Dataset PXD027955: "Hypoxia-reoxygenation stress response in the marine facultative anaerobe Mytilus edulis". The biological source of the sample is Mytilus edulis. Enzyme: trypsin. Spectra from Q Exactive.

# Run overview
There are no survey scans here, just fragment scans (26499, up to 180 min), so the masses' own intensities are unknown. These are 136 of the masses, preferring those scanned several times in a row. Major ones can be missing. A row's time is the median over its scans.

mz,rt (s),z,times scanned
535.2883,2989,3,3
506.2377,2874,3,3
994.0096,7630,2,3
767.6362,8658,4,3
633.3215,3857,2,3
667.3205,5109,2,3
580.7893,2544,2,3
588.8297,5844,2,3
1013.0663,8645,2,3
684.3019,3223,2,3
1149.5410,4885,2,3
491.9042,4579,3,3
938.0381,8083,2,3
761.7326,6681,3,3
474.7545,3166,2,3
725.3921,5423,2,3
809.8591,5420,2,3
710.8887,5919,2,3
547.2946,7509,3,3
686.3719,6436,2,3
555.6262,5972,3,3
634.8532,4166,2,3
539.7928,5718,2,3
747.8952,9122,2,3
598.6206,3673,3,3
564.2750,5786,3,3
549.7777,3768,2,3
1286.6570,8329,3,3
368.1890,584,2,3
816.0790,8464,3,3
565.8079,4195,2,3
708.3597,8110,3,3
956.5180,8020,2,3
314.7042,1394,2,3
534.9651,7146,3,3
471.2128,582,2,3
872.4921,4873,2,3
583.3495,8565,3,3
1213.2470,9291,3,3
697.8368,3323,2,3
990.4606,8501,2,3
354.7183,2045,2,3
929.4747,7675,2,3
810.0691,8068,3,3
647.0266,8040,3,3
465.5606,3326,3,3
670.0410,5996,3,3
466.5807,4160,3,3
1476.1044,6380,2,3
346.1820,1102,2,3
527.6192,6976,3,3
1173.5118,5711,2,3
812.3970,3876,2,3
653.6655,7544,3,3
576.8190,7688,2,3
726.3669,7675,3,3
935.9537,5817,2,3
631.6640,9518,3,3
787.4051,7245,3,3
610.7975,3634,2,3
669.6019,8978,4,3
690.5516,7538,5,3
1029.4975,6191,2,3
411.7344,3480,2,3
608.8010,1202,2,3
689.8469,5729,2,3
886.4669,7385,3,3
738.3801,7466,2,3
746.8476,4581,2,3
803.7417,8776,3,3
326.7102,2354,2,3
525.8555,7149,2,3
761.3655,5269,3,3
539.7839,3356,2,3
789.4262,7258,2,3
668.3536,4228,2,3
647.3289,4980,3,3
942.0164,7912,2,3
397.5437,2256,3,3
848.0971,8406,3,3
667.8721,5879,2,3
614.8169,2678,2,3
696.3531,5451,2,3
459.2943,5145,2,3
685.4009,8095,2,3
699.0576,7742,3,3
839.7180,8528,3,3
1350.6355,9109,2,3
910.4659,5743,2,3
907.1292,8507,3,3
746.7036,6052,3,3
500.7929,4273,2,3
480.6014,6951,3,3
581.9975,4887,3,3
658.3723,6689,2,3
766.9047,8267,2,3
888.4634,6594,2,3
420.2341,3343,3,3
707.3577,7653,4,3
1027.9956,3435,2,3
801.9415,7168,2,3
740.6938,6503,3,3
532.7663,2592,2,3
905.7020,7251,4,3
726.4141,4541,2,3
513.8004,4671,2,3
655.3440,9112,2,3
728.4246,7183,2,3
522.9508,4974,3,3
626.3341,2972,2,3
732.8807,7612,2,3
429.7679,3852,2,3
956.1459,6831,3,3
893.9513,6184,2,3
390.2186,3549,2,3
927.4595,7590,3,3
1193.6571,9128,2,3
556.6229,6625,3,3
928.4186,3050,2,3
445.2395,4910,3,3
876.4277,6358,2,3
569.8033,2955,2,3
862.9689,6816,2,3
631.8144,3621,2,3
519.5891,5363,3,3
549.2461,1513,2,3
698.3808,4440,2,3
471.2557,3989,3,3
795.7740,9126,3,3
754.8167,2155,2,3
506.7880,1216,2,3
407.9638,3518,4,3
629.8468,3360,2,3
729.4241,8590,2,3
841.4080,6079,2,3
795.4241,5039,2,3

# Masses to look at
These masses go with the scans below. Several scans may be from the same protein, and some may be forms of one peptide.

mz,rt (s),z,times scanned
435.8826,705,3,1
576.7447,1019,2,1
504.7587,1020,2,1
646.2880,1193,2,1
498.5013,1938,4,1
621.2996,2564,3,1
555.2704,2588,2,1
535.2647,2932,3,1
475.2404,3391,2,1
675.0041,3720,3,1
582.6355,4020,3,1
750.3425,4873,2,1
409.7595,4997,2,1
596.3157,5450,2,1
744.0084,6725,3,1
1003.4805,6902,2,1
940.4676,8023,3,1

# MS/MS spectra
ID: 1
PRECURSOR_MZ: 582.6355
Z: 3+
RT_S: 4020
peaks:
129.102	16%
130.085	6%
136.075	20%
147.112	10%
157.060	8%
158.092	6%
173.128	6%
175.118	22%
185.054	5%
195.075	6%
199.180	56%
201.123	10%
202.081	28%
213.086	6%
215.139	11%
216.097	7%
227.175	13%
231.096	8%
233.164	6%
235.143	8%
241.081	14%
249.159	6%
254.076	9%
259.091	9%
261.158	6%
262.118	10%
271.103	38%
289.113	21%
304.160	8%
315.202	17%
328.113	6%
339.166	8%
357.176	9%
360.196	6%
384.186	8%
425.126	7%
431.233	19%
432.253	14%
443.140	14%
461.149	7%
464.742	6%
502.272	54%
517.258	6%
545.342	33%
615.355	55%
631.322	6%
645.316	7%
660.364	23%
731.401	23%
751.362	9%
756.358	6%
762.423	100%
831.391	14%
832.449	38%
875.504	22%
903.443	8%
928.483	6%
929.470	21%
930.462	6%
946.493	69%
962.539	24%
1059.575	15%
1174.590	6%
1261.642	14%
Match: LIEESDINTADIKER 99%
Peaks accounted for:
  158.092 y1-NH3
  175.118 y1
  199.180 a2
  227.175 b2
  304.160 y2
  432.253 y3
  461.149 internal-EESD
  464.742 y8-H2O(2+)
  545.342 y4
  631.322 y11(2+)
  660.364 y5
  731.401 y6
  751.362 y13-H2O(2+)
  832.449 y7
  928.483 y8-H2O
  929.470 y8-NH3
  946.493 y8
  1059.575 y9
  1261.642 y11

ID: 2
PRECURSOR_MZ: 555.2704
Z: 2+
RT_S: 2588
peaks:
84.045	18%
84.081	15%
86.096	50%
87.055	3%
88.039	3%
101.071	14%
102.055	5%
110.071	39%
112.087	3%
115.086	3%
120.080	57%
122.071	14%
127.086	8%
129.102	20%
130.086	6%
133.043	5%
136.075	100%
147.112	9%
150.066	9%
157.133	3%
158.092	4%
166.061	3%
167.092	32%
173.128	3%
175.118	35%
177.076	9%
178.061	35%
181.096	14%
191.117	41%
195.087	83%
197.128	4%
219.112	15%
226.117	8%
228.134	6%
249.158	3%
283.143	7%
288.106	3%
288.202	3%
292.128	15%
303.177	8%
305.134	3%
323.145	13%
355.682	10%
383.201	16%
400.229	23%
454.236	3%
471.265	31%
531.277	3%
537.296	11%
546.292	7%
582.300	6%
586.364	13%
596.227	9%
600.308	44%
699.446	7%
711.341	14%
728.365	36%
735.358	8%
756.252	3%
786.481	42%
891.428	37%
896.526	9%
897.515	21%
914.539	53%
Match: AFYQEAPQR 99%
Peaks accounted for:
  84.045 Imm-E-H2O
  101.071 Imm-Q
  102.055 Imm-E
  112.087 Imm-R-NH3
  120.080 Imm-F
  136.075 Imm-Y
  158.092 y1-NH3
  175.118 y1
  191.117 a2
  219.112 b2
  226.117 internal-PQ
  292.128 internal-YQ
  303.177 y2
  355.682 y6-H2O(2+)
  383.201 y3-NH3
  400.229 y3
  454.236 y4-NH3
  471.265 y4
  582.300 y5-H2O
  600.308 y5
  711.341 y6-NH3
  728.365 y6
  891.428 y7
Apparently also in the isolation window: GHQSLNLALR, charge 2, m/z 554.81; its peaks: b2 195.087, y2 288.202, b3 323.145, y5 586.364, y6 699.446, y7 786.481, y8 914.539

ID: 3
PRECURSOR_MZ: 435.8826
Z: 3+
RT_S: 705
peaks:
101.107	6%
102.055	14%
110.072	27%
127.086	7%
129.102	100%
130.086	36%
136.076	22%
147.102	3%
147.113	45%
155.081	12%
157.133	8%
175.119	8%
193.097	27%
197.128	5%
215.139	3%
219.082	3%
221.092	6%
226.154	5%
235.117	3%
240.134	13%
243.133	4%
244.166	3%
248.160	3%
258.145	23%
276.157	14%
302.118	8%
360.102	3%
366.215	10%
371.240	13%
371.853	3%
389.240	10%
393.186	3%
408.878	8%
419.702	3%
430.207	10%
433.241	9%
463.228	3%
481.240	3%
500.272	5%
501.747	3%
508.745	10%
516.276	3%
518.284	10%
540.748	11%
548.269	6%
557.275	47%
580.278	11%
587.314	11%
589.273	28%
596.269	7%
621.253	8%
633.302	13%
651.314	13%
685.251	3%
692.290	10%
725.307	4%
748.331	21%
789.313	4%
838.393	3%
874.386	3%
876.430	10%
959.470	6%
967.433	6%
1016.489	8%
Match: KPGM[+15.9949]KDDELEK 99%
Peaks accounted for:
  101.107 a1
  102.055 Imm-E
  129.102 y1-H2O
  130.086 y1-NH3
  147.113 y1
  226.154 b2
  258.145 y2-H2O
  276.157 y2
  302.118 internal-PGM[+15.9949]
  360.102 internal-DDE
  366.215 b4-CH4SO
  389.240 y3
  393.186 y10(3+)
  430.207 b4
  500.272 y4-H2O
  508.745 y9-CH4SO(2+)
  518.284 y4
  540.748 y9(2+)
  557.275 y10-CH4SO(2+)
  580.278 b10(2+)
  589.273 y10(2+)
  633.302 y5
  748.331 y6
  876.430 y7
  959.470 y8-CH4SO
  1016.489 y9-CH4SO

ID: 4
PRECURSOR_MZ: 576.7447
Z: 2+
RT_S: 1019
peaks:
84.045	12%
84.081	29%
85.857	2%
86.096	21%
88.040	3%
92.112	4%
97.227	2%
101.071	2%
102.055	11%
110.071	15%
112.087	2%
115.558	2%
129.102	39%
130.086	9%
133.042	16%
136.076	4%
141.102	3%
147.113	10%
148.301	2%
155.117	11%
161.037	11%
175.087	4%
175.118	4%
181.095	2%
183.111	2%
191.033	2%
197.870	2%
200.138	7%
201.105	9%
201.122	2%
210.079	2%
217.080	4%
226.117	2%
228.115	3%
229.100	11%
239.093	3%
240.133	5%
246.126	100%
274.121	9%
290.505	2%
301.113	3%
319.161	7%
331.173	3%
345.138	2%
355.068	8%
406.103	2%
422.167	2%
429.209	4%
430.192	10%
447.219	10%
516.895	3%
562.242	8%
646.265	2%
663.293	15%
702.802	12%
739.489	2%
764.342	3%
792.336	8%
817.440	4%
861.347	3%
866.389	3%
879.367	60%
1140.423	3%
Match: C[+57.0215]ISETDQGDK 99%
Peaks accounted for:
  84.045 Imm-E-H2O
  84.081 Imm-K-NH3
  86.096 Imm-L/I
  88.040 Imm-D
  101.071 Imm-Q
  102.055 Imm-E
  129.102 y1-H2O
  130.086 y1-NH3
  133.042 a1
  147.113 y1
  183.111 internal-IS-H2O
  201.122 internal-IS
  217.080 internal-SE
  246.126 a2
  274.121 b2
  301.113 internal-DQG
  319.161 y3
  345.138 internal-TDQ
  429.209 y4-H2O
  430.192 y4-NH3
  447.219 y4
  562.242 y5
  646.265 y6-NH3
  663.293 y6
  792.336 y7
  879.367 y8

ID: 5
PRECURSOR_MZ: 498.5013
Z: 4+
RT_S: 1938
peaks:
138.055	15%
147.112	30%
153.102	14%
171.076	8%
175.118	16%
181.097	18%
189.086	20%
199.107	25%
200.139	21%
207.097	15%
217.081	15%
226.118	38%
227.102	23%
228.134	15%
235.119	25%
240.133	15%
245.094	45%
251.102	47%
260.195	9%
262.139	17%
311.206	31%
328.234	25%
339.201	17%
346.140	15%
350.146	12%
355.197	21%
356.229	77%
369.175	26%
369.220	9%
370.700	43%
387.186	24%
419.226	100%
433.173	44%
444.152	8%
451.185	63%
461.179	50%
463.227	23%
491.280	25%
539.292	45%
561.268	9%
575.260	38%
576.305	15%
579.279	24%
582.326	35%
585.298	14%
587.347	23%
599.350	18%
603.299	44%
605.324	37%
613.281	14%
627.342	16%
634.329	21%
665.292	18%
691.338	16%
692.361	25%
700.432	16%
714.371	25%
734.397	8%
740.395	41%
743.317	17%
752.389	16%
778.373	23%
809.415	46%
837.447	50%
Match: KGGLPEKEENSELKPM[+15.9949]TS isolated at M+1 85%
Peaks accounted for:
  189.086 y2-H2O
  207.097 y2
  226.118 b3-NH3
  228.134 internal-GGL
  328.234 a4
  339.201 b4-NH3
  346.140 internal-PM[+15.9949]T
  355.197 internal-PEK
  356.229 b4
  387.186 y4-CH4SO
  433.173 y4-H2O
  451.185 y4
  561.268 y5-H2O
  579.279 y5
  582.326 b6
  585.298 b11(2+)
  613.281 internal-PEKEE
  692.361 y6

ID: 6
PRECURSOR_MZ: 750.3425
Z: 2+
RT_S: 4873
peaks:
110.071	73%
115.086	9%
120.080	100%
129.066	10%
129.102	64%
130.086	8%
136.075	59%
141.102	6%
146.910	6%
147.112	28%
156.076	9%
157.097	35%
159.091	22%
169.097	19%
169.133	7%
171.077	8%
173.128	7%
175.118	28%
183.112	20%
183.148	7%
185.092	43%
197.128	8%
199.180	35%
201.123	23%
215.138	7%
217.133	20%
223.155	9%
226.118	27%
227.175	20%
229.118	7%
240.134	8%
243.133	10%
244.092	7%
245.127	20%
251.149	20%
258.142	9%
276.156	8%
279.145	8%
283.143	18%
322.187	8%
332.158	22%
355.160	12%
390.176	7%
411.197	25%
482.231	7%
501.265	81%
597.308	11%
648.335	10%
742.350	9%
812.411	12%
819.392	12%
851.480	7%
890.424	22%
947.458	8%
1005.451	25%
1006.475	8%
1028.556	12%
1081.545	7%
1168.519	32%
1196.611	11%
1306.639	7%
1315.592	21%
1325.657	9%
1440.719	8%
Match: SPFYDAGNFPQEK 99%
Peaks accounted for:
  120.080 Imm-F
  129.066 internal-AG
  129.102 y1-H2O
  130.086 y1-NH3
  136.075 Imm-Y
  147.112 y1
  157.097 a2
  185.092 b2
  217.133 internal-PF-CO
  226.118 internal-PQ
  244.092 internal-DAG
  245.127 internal-PF
  258.142 y2-H2O
  276.156 y2
  332.158 b3
  355.160 internal-PQE
  390.176 internal-AGNF
  501.265 y4
  648.335 y5
  819.392 y7
  890.424 y8
  1005.451 y9
  1168.519 y10
  1315.592 y11

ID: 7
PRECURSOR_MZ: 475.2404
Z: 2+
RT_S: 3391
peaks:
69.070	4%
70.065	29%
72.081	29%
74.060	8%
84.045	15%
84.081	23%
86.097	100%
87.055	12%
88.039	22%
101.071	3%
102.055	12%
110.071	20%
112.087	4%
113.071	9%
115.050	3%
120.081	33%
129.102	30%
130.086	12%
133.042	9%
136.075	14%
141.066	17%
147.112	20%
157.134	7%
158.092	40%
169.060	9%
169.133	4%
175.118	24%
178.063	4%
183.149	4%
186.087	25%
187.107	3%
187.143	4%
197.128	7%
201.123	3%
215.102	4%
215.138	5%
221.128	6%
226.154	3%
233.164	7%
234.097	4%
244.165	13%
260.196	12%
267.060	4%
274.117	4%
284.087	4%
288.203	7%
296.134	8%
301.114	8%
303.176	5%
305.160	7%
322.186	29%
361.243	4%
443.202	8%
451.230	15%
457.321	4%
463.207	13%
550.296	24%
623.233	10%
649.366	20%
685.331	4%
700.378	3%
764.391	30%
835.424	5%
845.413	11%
Match: NADVVEFR 99%
Peaks accounted for:
  72.081 Imm-V
  84.045 Imm-E-H2O
  87.055 a1
  88.039 Imm-D
  102.055 Imm-E
  112.087 Imm-R-NH3
  120.081 Imm-F
  158.092 a2
  169.060 b2-NH3
  175.118 y1
  186.087 b2
  284.087 b3-NH3
  301.114 b3
  305.160 y2-NH3
  322.186 y2
  451.230 y3
  550.296 y4
  649.366 y5
  764.391 y6
  835.424 y7

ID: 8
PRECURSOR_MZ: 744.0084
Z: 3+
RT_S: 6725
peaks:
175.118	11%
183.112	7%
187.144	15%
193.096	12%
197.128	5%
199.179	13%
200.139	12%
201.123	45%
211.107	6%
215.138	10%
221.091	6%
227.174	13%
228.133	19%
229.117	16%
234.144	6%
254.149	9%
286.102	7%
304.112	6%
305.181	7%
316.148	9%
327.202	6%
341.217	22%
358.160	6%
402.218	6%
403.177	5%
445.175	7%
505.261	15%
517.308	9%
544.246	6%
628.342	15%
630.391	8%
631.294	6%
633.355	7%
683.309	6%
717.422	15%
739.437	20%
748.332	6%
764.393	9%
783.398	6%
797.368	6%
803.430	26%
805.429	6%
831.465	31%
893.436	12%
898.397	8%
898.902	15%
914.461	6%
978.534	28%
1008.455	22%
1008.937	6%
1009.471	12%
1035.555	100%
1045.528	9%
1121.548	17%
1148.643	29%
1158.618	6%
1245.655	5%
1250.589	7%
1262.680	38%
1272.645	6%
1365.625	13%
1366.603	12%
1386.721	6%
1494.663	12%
Match: LTGYSDVEDELDEMKAEASK 99%
Peaks accounted for:
  187.144 a2
  197.128 b2-H2O
  215.138 b2
  234.144 y2
  254.149 b3-H2O
  305.181 y3
  358.160 internal-DEL
  505.261 y5
  633.355 y6
  683.309 y12(2+)
  764.393 y7
  797.368 y14(2+)
  893.436 y8
  898.397 y16(2+)
  898.902 b16(2+)
  1008.455 y9
  1121.548 y10
  1250.589 y11
  1365.625 y12
  1494.663 y13

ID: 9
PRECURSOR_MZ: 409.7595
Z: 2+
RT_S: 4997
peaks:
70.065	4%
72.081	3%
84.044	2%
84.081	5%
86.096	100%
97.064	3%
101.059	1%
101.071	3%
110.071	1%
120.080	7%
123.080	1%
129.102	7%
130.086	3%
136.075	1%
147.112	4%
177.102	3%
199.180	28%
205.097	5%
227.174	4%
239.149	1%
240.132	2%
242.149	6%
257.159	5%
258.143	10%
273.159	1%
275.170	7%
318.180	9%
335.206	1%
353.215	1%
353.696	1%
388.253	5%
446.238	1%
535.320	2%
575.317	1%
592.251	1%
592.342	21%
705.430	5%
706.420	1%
Match: LLGFLQK 50% / LLGFIQK 50%
Fragments explained for the first candidate:
  84.044 Imm-Q-NH3
  84.081 Imm-K-NH3
  86.096 Imm-L/I
  101.071 Imm-Q
  120.080 Imm-F
  129.102 y1-H2O
  130.086 y1-NH3
  147.112 y1
  177.102 internal-GF-CO
  199.180 a2
  205.097 internal-GF
  227.174 b2
  242.149 internal-LQ
  257.159 y2-H2O
  258.143 y2-NH3
  275.170 y2
  318.180 internal-LGF
  353.215 y6(2+)
  388.253 y3
  446.238 internal-GFLQ
  535.320 y4
  575.317 y5-NH3
  592.342 y5
  705.430 y6

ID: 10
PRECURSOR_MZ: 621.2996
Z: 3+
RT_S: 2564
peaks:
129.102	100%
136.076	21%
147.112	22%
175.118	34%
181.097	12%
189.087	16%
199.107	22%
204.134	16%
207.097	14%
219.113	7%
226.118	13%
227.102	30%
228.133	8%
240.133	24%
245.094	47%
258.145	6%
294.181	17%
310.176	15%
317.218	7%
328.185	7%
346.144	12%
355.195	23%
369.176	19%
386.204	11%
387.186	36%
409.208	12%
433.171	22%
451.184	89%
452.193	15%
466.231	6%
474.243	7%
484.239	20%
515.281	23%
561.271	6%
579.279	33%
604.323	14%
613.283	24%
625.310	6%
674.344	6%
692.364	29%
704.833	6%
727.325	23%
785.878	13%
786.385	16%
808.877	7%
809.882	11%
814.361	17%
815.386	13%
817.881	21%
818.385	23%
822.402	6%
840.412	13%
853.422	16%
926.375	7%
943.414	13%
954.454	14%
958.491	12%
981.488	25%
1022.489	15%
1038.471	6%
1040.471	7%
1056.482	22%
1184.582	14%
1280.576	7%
Match: GGLPEKEENSELKPM[+15.9949]TS 99%
Peaks accounted for:
  189.087 y2-H2O
  207.097 y2
  228.133 b3
  346.144 internal-PM[+15.9949]T
  355.195 internal-PEK
  387.186 y4-CH4SO
  433.171 y4-H2O
  451.184 y4
  484.239 internal-PEKE
  515.281 y5-CH4SO
  561.271 y5-H2O
  579.279 y5
  613.283 internal-PEKEE
  674.344 y6-H2O
  692.364 y6
  704.833 y12(2+)
  727.325 internal-PEKEEN
  785.878 y14-CH4SO(2+)
  786.385 y14-CH4SO(2+)+i
  808.877 y14-H2O(2+)
  817.881 y14(2+)
  818.385 y14(2+)+i
  822.402 b8-H2O
  840.412 b8
  954.454 b9
  1022.489 y9
  1280.576 y11

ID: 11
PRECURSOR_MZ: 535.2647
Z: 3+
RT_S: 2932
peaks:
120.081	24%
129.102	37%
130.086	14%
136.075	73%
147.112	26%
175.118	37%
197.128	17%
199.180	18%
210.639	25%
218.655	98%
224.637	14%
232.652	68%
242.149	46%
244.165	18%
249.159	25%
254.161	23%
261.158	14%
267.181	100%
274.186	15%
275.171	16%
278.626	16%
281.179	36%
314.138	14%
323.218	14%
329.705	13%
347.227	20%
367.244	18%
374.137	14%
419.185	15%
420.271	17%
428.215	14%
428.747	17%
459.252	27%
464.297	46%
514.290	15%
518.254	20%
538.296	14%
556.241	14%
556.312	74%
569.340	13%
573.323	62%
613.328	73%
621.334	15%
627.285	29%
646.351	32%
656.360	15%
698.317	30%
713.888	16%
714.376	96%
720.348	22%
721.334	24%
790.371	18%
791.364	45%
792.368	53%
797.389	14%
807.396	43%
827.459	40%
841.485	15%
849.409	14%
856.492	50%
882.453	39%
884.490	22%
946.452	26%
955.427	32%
Match: C[+57.0215]PSSTDVPIKDEVR isolated at M+1 80%
Peaks accounted for:
  175.118 y1
  274.186 y2
  428.747 y7(2+)
  518.254 y4
  646.351 y5
  856.492 y7

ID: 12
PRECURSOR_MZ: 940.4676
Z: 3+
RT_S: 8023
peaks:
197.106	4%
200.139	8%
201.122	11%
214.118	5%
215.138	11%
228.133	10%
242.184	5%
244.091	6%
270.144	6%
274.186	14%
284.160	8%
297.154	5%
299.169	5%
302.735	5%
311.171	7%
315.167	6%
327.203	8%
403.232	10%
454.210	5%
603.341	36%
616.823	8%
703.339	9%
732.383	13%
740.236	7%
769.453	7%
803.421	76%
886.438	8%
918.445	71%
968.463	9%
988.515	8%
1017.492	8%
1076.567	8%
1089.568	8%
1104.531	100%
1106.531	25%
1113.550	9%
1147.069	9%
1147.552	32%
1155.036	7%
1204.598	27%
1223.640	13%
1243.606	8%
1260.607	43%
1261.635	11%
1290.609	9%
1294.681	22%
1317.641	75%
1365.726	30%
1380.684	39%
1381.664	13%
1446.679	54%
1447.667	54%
Match: IKDLNSQADQFIEGGVWDAESLEVR 99%
Peaks accounted for:
  200.139 internal-LN-CO
  201.122 internal-SL
  214.118 internal-GGV
  228.133 internal-LN
  242.184 b2
  244.091 internal-DQ
  274.186 y2
  284.160 b5-NH3(2+)
  297.154 internal-LNS-H2O
  315.167 internal-LNS
  403.232 y3
  603.341 y5
  732.383 y6
  803.421 y7
  918.445 y8
  968.463 b9-NH3
  1104.531 y9
  1113.550 b10
  1243.606 b11-NH3
  1260.607 b11
  1317.641 y12
  1446.679 y13

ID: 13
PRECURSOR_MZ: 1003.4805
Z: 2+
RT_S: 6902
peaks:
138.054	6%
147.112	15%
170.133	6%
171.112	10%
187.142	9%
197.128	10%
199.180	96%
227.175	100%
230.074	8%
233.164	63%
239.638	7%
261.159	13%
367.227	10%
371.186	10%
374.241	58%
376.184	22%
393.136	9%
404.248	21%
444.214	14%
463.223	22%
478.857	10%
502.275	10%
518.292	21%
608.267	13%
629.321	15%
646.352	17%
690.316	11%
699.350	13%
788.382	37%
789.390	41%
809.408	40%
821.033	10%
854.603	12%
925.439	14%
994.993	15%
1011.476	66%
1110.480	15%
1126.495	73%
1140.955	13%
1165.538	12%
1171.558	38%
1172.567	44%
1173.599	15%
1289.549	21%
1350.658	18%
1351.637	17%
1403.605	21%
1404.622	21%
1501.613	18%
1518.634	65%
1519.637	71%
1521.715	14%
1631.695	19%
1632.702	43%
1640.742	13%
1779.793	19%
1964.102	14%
Match: none found
Several fragments fit a peptide of similar m/z: LIFIDNYDSDYQNSGLK, charge 2, m/z 1002.98; its peaks: y1 147.112, b2 227.175, b3 374.241, y4 404.248, y5 518.292, y6 646.352, y9 1011.476, y10 1126.495, y12 1403.605, y13 1518.634

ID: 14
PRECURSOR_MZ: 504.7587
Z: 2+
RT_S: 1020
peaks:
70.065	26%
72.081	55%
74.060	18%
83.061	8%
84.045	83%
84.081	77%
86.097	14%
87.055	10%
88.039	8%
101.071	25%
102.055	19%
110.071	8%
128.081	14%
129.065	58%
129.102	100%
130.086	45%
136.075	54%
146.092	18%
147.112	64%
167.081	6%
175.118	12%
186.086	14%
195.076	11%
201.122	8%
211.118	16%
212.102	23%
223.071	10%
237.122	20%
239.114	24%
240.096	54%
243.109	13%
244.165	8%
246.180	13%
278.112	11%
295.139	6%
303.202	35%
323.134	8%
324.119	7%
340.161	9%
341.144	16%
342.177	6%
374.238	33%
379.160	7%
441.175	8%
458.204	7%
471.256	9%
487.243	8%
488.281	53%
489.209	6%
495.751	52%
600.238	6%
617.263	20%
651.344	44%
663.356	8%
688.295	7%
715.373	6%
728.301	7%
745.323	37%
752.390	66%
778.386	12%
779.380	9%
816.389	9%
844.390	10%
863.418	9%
Match: QQTYNAGVK 99%
Peaks accounted for:
  72.081 Imm-V
  74.060 Imm-T
  84.045 Imm-Q-NH3
  84.081 Imm-K-NH3
  87.055 Imm-N
  101.071 a1
  129.065 internal-AG
  129.102 y1-H2O
  130.086 y1-NH3
  136.075 Imm-Y
  147.112 y1
  186.086 internal-NA
  239.114 b2-H2O
  240.096 b2-NH3
  243.109 internal-NAG
  246.180 y2
  278.112 internal-YN
  303.202 y3
  340.161 b3-H2O
  341.144 b3-NH3
  342.177 internal-NAGV
  374.238 y4
  379.160 internal-TYN
  471.256 y5-NH3
  488.281 y5
  495.751 precursor-H2O(2+)
  617.263 b5-H2O
  651.344 y6
  745.323 b7-H2O
  752.390 y7
  844.390 b8-H2O
  863.418 y8-NH3

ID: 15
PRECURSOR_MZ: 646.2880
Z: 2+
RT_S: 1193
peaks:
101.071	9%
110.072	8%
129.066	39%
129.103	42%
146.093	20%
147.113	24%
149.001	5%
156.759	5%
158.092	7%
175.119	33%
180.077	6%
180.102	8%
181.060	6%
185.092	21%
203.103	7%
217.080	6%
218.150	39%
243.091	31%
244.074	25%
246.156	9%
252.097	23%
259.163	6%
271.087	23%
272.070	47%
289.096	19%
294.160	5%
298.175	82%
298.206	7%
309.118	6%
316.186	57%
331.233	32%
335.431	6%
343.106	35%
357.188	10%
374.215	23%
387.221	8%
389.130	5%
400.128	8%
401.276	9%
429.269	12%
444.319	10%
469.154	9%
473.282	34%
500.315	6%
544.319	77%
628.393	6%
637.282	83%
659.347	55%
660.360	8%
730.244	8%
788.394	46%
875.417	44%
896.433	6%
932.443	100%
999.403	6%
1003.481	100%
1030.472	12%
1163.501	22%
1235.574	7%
Match: QC[+57.0215]AGSEDAVQAR 99%
Peaks accounted for:
  101.071 a1
  129.066 internal-AG
  158.092 y1-NH3
  175.119 y1
  217.080 internal-SE
  246.156 y2
  271.087 b2-H2O
  272.070 b2-NH3
  289.096 b2
  343.106 b3-NH3
  357.188 y3-NH3
  374.215 y3
  389.130 internal-GSED
  400.128 b4-NH3
  473.282 y4
  544.319 y5
  637.282 precursor-H2O(2+)
  659.347 y6
  730.244 b7-H2O
  788.394 y7
  875.417 y8
  932.443 y9
  1003.481 y10
  1163.501 y11

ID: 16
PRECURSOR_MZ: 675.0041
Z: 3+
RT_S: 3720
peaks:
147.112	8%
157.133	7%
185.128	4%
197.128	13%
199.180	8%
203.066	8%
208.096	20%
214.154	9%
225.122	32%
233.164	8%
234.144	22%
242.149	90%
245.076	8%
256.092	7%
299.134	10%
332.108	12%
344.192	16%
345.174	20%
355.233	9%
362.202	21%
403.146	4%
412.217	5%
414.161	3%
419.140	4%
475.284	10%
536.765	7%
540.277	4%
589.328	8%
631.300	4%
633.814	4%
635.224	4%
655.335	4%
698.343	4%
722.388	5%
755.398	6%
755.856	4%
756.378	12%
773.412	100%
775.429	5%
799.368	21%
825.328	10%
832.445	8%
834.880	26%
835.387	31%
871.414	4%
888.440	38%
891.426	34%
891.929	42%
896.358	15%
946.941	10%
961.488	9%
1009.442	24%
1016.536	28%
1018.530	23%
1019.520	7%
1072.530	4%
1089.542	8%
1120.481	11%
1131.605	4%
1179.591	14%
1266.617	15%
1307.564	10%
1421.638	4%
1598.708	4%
Match: LQIASDESYKDPSNIQSK 99%
Peaks accounted for:
  147.112 y1
  157.133 internal-IA-CO
  185.128 internal-IA
  203.066 internal-SD
  214.154 a2
  225.122 b2-NH3
  234.144 y2
  242.149 b2
  245.076 internal-DE
  299.134 internal-PSN
  332.108 internal-SDE
  344.192 y3-H2O
  345.174 y3-NH3
  355.233 b3
  362.202 y3
  403.146 internal-ASDE
  412.217 internal-PSNI
  414.161 internal-DPSN
  419.140 internal-SDES
  475.284 y4
  540.277 internal-PSNIQ
  589.328 y5
  633.814 y11(2+)
  698.343 y12(2+)
  755.398 y7-H2O
  755.856 y13(2+)
  756.378 y7-NH3
  773.412 y7
  799.368 y14(2+)
  834.880 y15(2+)
  835.387 y15(2+)+i
  871.414 y8-NH3
  888.440 y8
  891.426 y16(2+)
  891.929 y16(2+)+i
  946.941 y17-NH3(2+)
  1016.536 y9
  1179.591 y10
  1266.617 y11

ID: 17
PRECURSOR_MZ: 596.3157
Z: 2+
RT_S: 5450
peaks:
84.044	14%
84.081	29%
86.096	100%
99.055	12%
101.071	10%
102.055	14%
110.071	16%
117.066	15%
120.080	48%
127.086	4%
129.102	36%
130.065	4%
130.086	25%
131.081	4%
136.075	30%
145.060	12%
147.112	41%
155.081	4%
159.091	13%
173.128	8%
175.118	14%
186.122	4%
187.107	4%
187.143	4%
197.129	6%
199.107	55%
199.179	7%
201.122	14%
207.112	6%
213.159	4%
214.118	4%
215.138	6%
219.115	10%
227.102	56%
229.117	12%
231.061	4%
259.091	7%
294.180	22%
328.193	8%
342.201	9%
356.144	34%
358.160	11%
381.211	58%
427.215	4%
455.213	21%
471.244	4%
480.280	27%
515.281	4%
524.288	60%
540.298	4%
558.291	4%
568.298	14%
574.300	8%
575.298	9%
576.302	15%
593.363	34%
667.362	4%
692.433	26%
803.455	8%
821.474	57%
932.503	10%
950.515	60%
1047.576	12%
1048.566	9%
Match: GSPEEVLVSFK 99%
Peaks accounted for:
  84.044 Imm-E-H2O
  84.081 Imm-K-NH3
  86.096 Imm-L/I
  102.055 Imm-E
  117.066 a2
  120.080 Imm-F
  129.102 y1-H2O
  130.086 y1-NH3
  145.060 b2
  147.112 y1
  187.107 internal-VS
  199.107 internal-PE-CO
  201.122 internal-EV-CO
  213.159 internal-VL
  214.118 a3
  227.102 internal-PE
  229.117 internal-EV
  259.091 internal-EE
  294.180 y2
  342.201 internal-EVL
  356.144 internal-PEE
  358.160 internal-EEV
  381.211 y3
  455.213 internal-PEEV
  471.244 internal-EEVL
  480.280 y4
  515.281 y9-H2O(2+)
  524.288 y9(2+)
  568.298 internal-PEEVL
  593.363 y5
  667.362 internal-PEEVLV
  692.433 y6
  821.474 y7
  932.503 y8-H2O
  950.515 y8
  1047.576 y9

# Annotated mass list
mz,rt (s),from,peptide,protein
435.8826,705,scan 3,KPGM[+15.9949]KDDELEK,Transglutaminase-like domain-containing protein (A0A8S3PUC9)
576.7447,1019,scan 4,C[+57.0215]ISETDQGDK,Transglutaminase-like domain-containing protein (A0A8S3PUC9)
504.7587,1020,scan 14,QQTYNAGVK,SPTA (A0A8S3VPY6)
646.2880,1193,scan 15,QC[+57.0215]AGSEDAVQAR,SPTA (A0A8S3VPY6)
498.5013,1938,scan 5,KGGLPEKEENSELKPM[+15.9949]TS isolated at M+1,Major facilitator superfamily (MFS) profile domain-containing protein (A0A8S3REW9)
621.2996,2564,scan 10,GGLPEKEENSELKPM[+15.9949]TS,Major facilitator superfamily (MFS) profile domain-containing protein (A0A8S3REW9)
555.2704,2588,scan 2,AFYQEAPQR,Transglutaminase-like domain-containing protein (A0A8S3PUC9)
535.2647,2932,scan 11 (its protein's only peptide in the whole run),C[+57.0215]PSSTDVPIKDEVR isolated at M+1 (uncertain),"STAB2 (A0A8S3Q8W6), if the peptide is right (rests on one peptide)"
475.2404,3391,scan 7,NADVVEFR,Uncharacterized protein (A0A8S3T3R6)
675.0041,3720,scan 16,LQIASDESYKDPSNIQSK,SPTA (A0A8S3VPY6)
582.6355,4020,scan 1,LIEESDINTADIKER,SPTA (A0A8S3VPY6)
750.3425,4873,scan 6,SPFYDAGNFPQEK,Uncharacterized protein (A0A8S3T3R6)
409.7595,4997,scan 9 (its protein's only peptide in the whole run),LLGFLQK (I or L uncertain),STAB2 (A0A8S3Q8W6) (rests on one peptide)
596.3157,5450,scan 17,GSPEEVLVSFK,Transglutaminase-like domain-containing protein (A0A8S3PUC9)
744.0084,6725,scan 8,LTGYSDVEDELDEMKAEASK,Major facilitator superfamily (MFS) profile domain-containing protein (A0A8S3REW9)
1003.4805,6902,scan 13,no label,-
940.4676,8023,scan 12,IKDLNSQADQFIEGGVWDAESLEVR,SPTA (A0A8S3VPY6)

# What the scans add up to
- Scans 1, 12, 14, 15 and 16: 5 peptides of SPTA (MEDL_68691, A0A8S3VPY6). These scans cover residues 1480-1497, 1530-1541, 1569-1577, 1599-1623 and 1715-1729 of its 1793 residues.
- Scans 2, 3, 4 and 17: 4 peptides of Transglutaminase-like domain-containing protein (MEDL_2369, A0A8S3PUC9). These scans cover residues 100-110, 408-428 and 476-484 of its 868 residues.
- Scans 5, 8 and 10: 3 peptides of Major facilitator superfamily (MFS) profile domain-containing protein (MEDL_19721, A0A8S3REW9). These scans cover residues 279-298 and 533-550 of its 550 residues.
- Scans 6 and 7: 2 peptides of Uncharacterized protein (MEDL_41028, A0A8S3T3R6). These scans cover residues 255-262 and 339-351 of its 497 residues.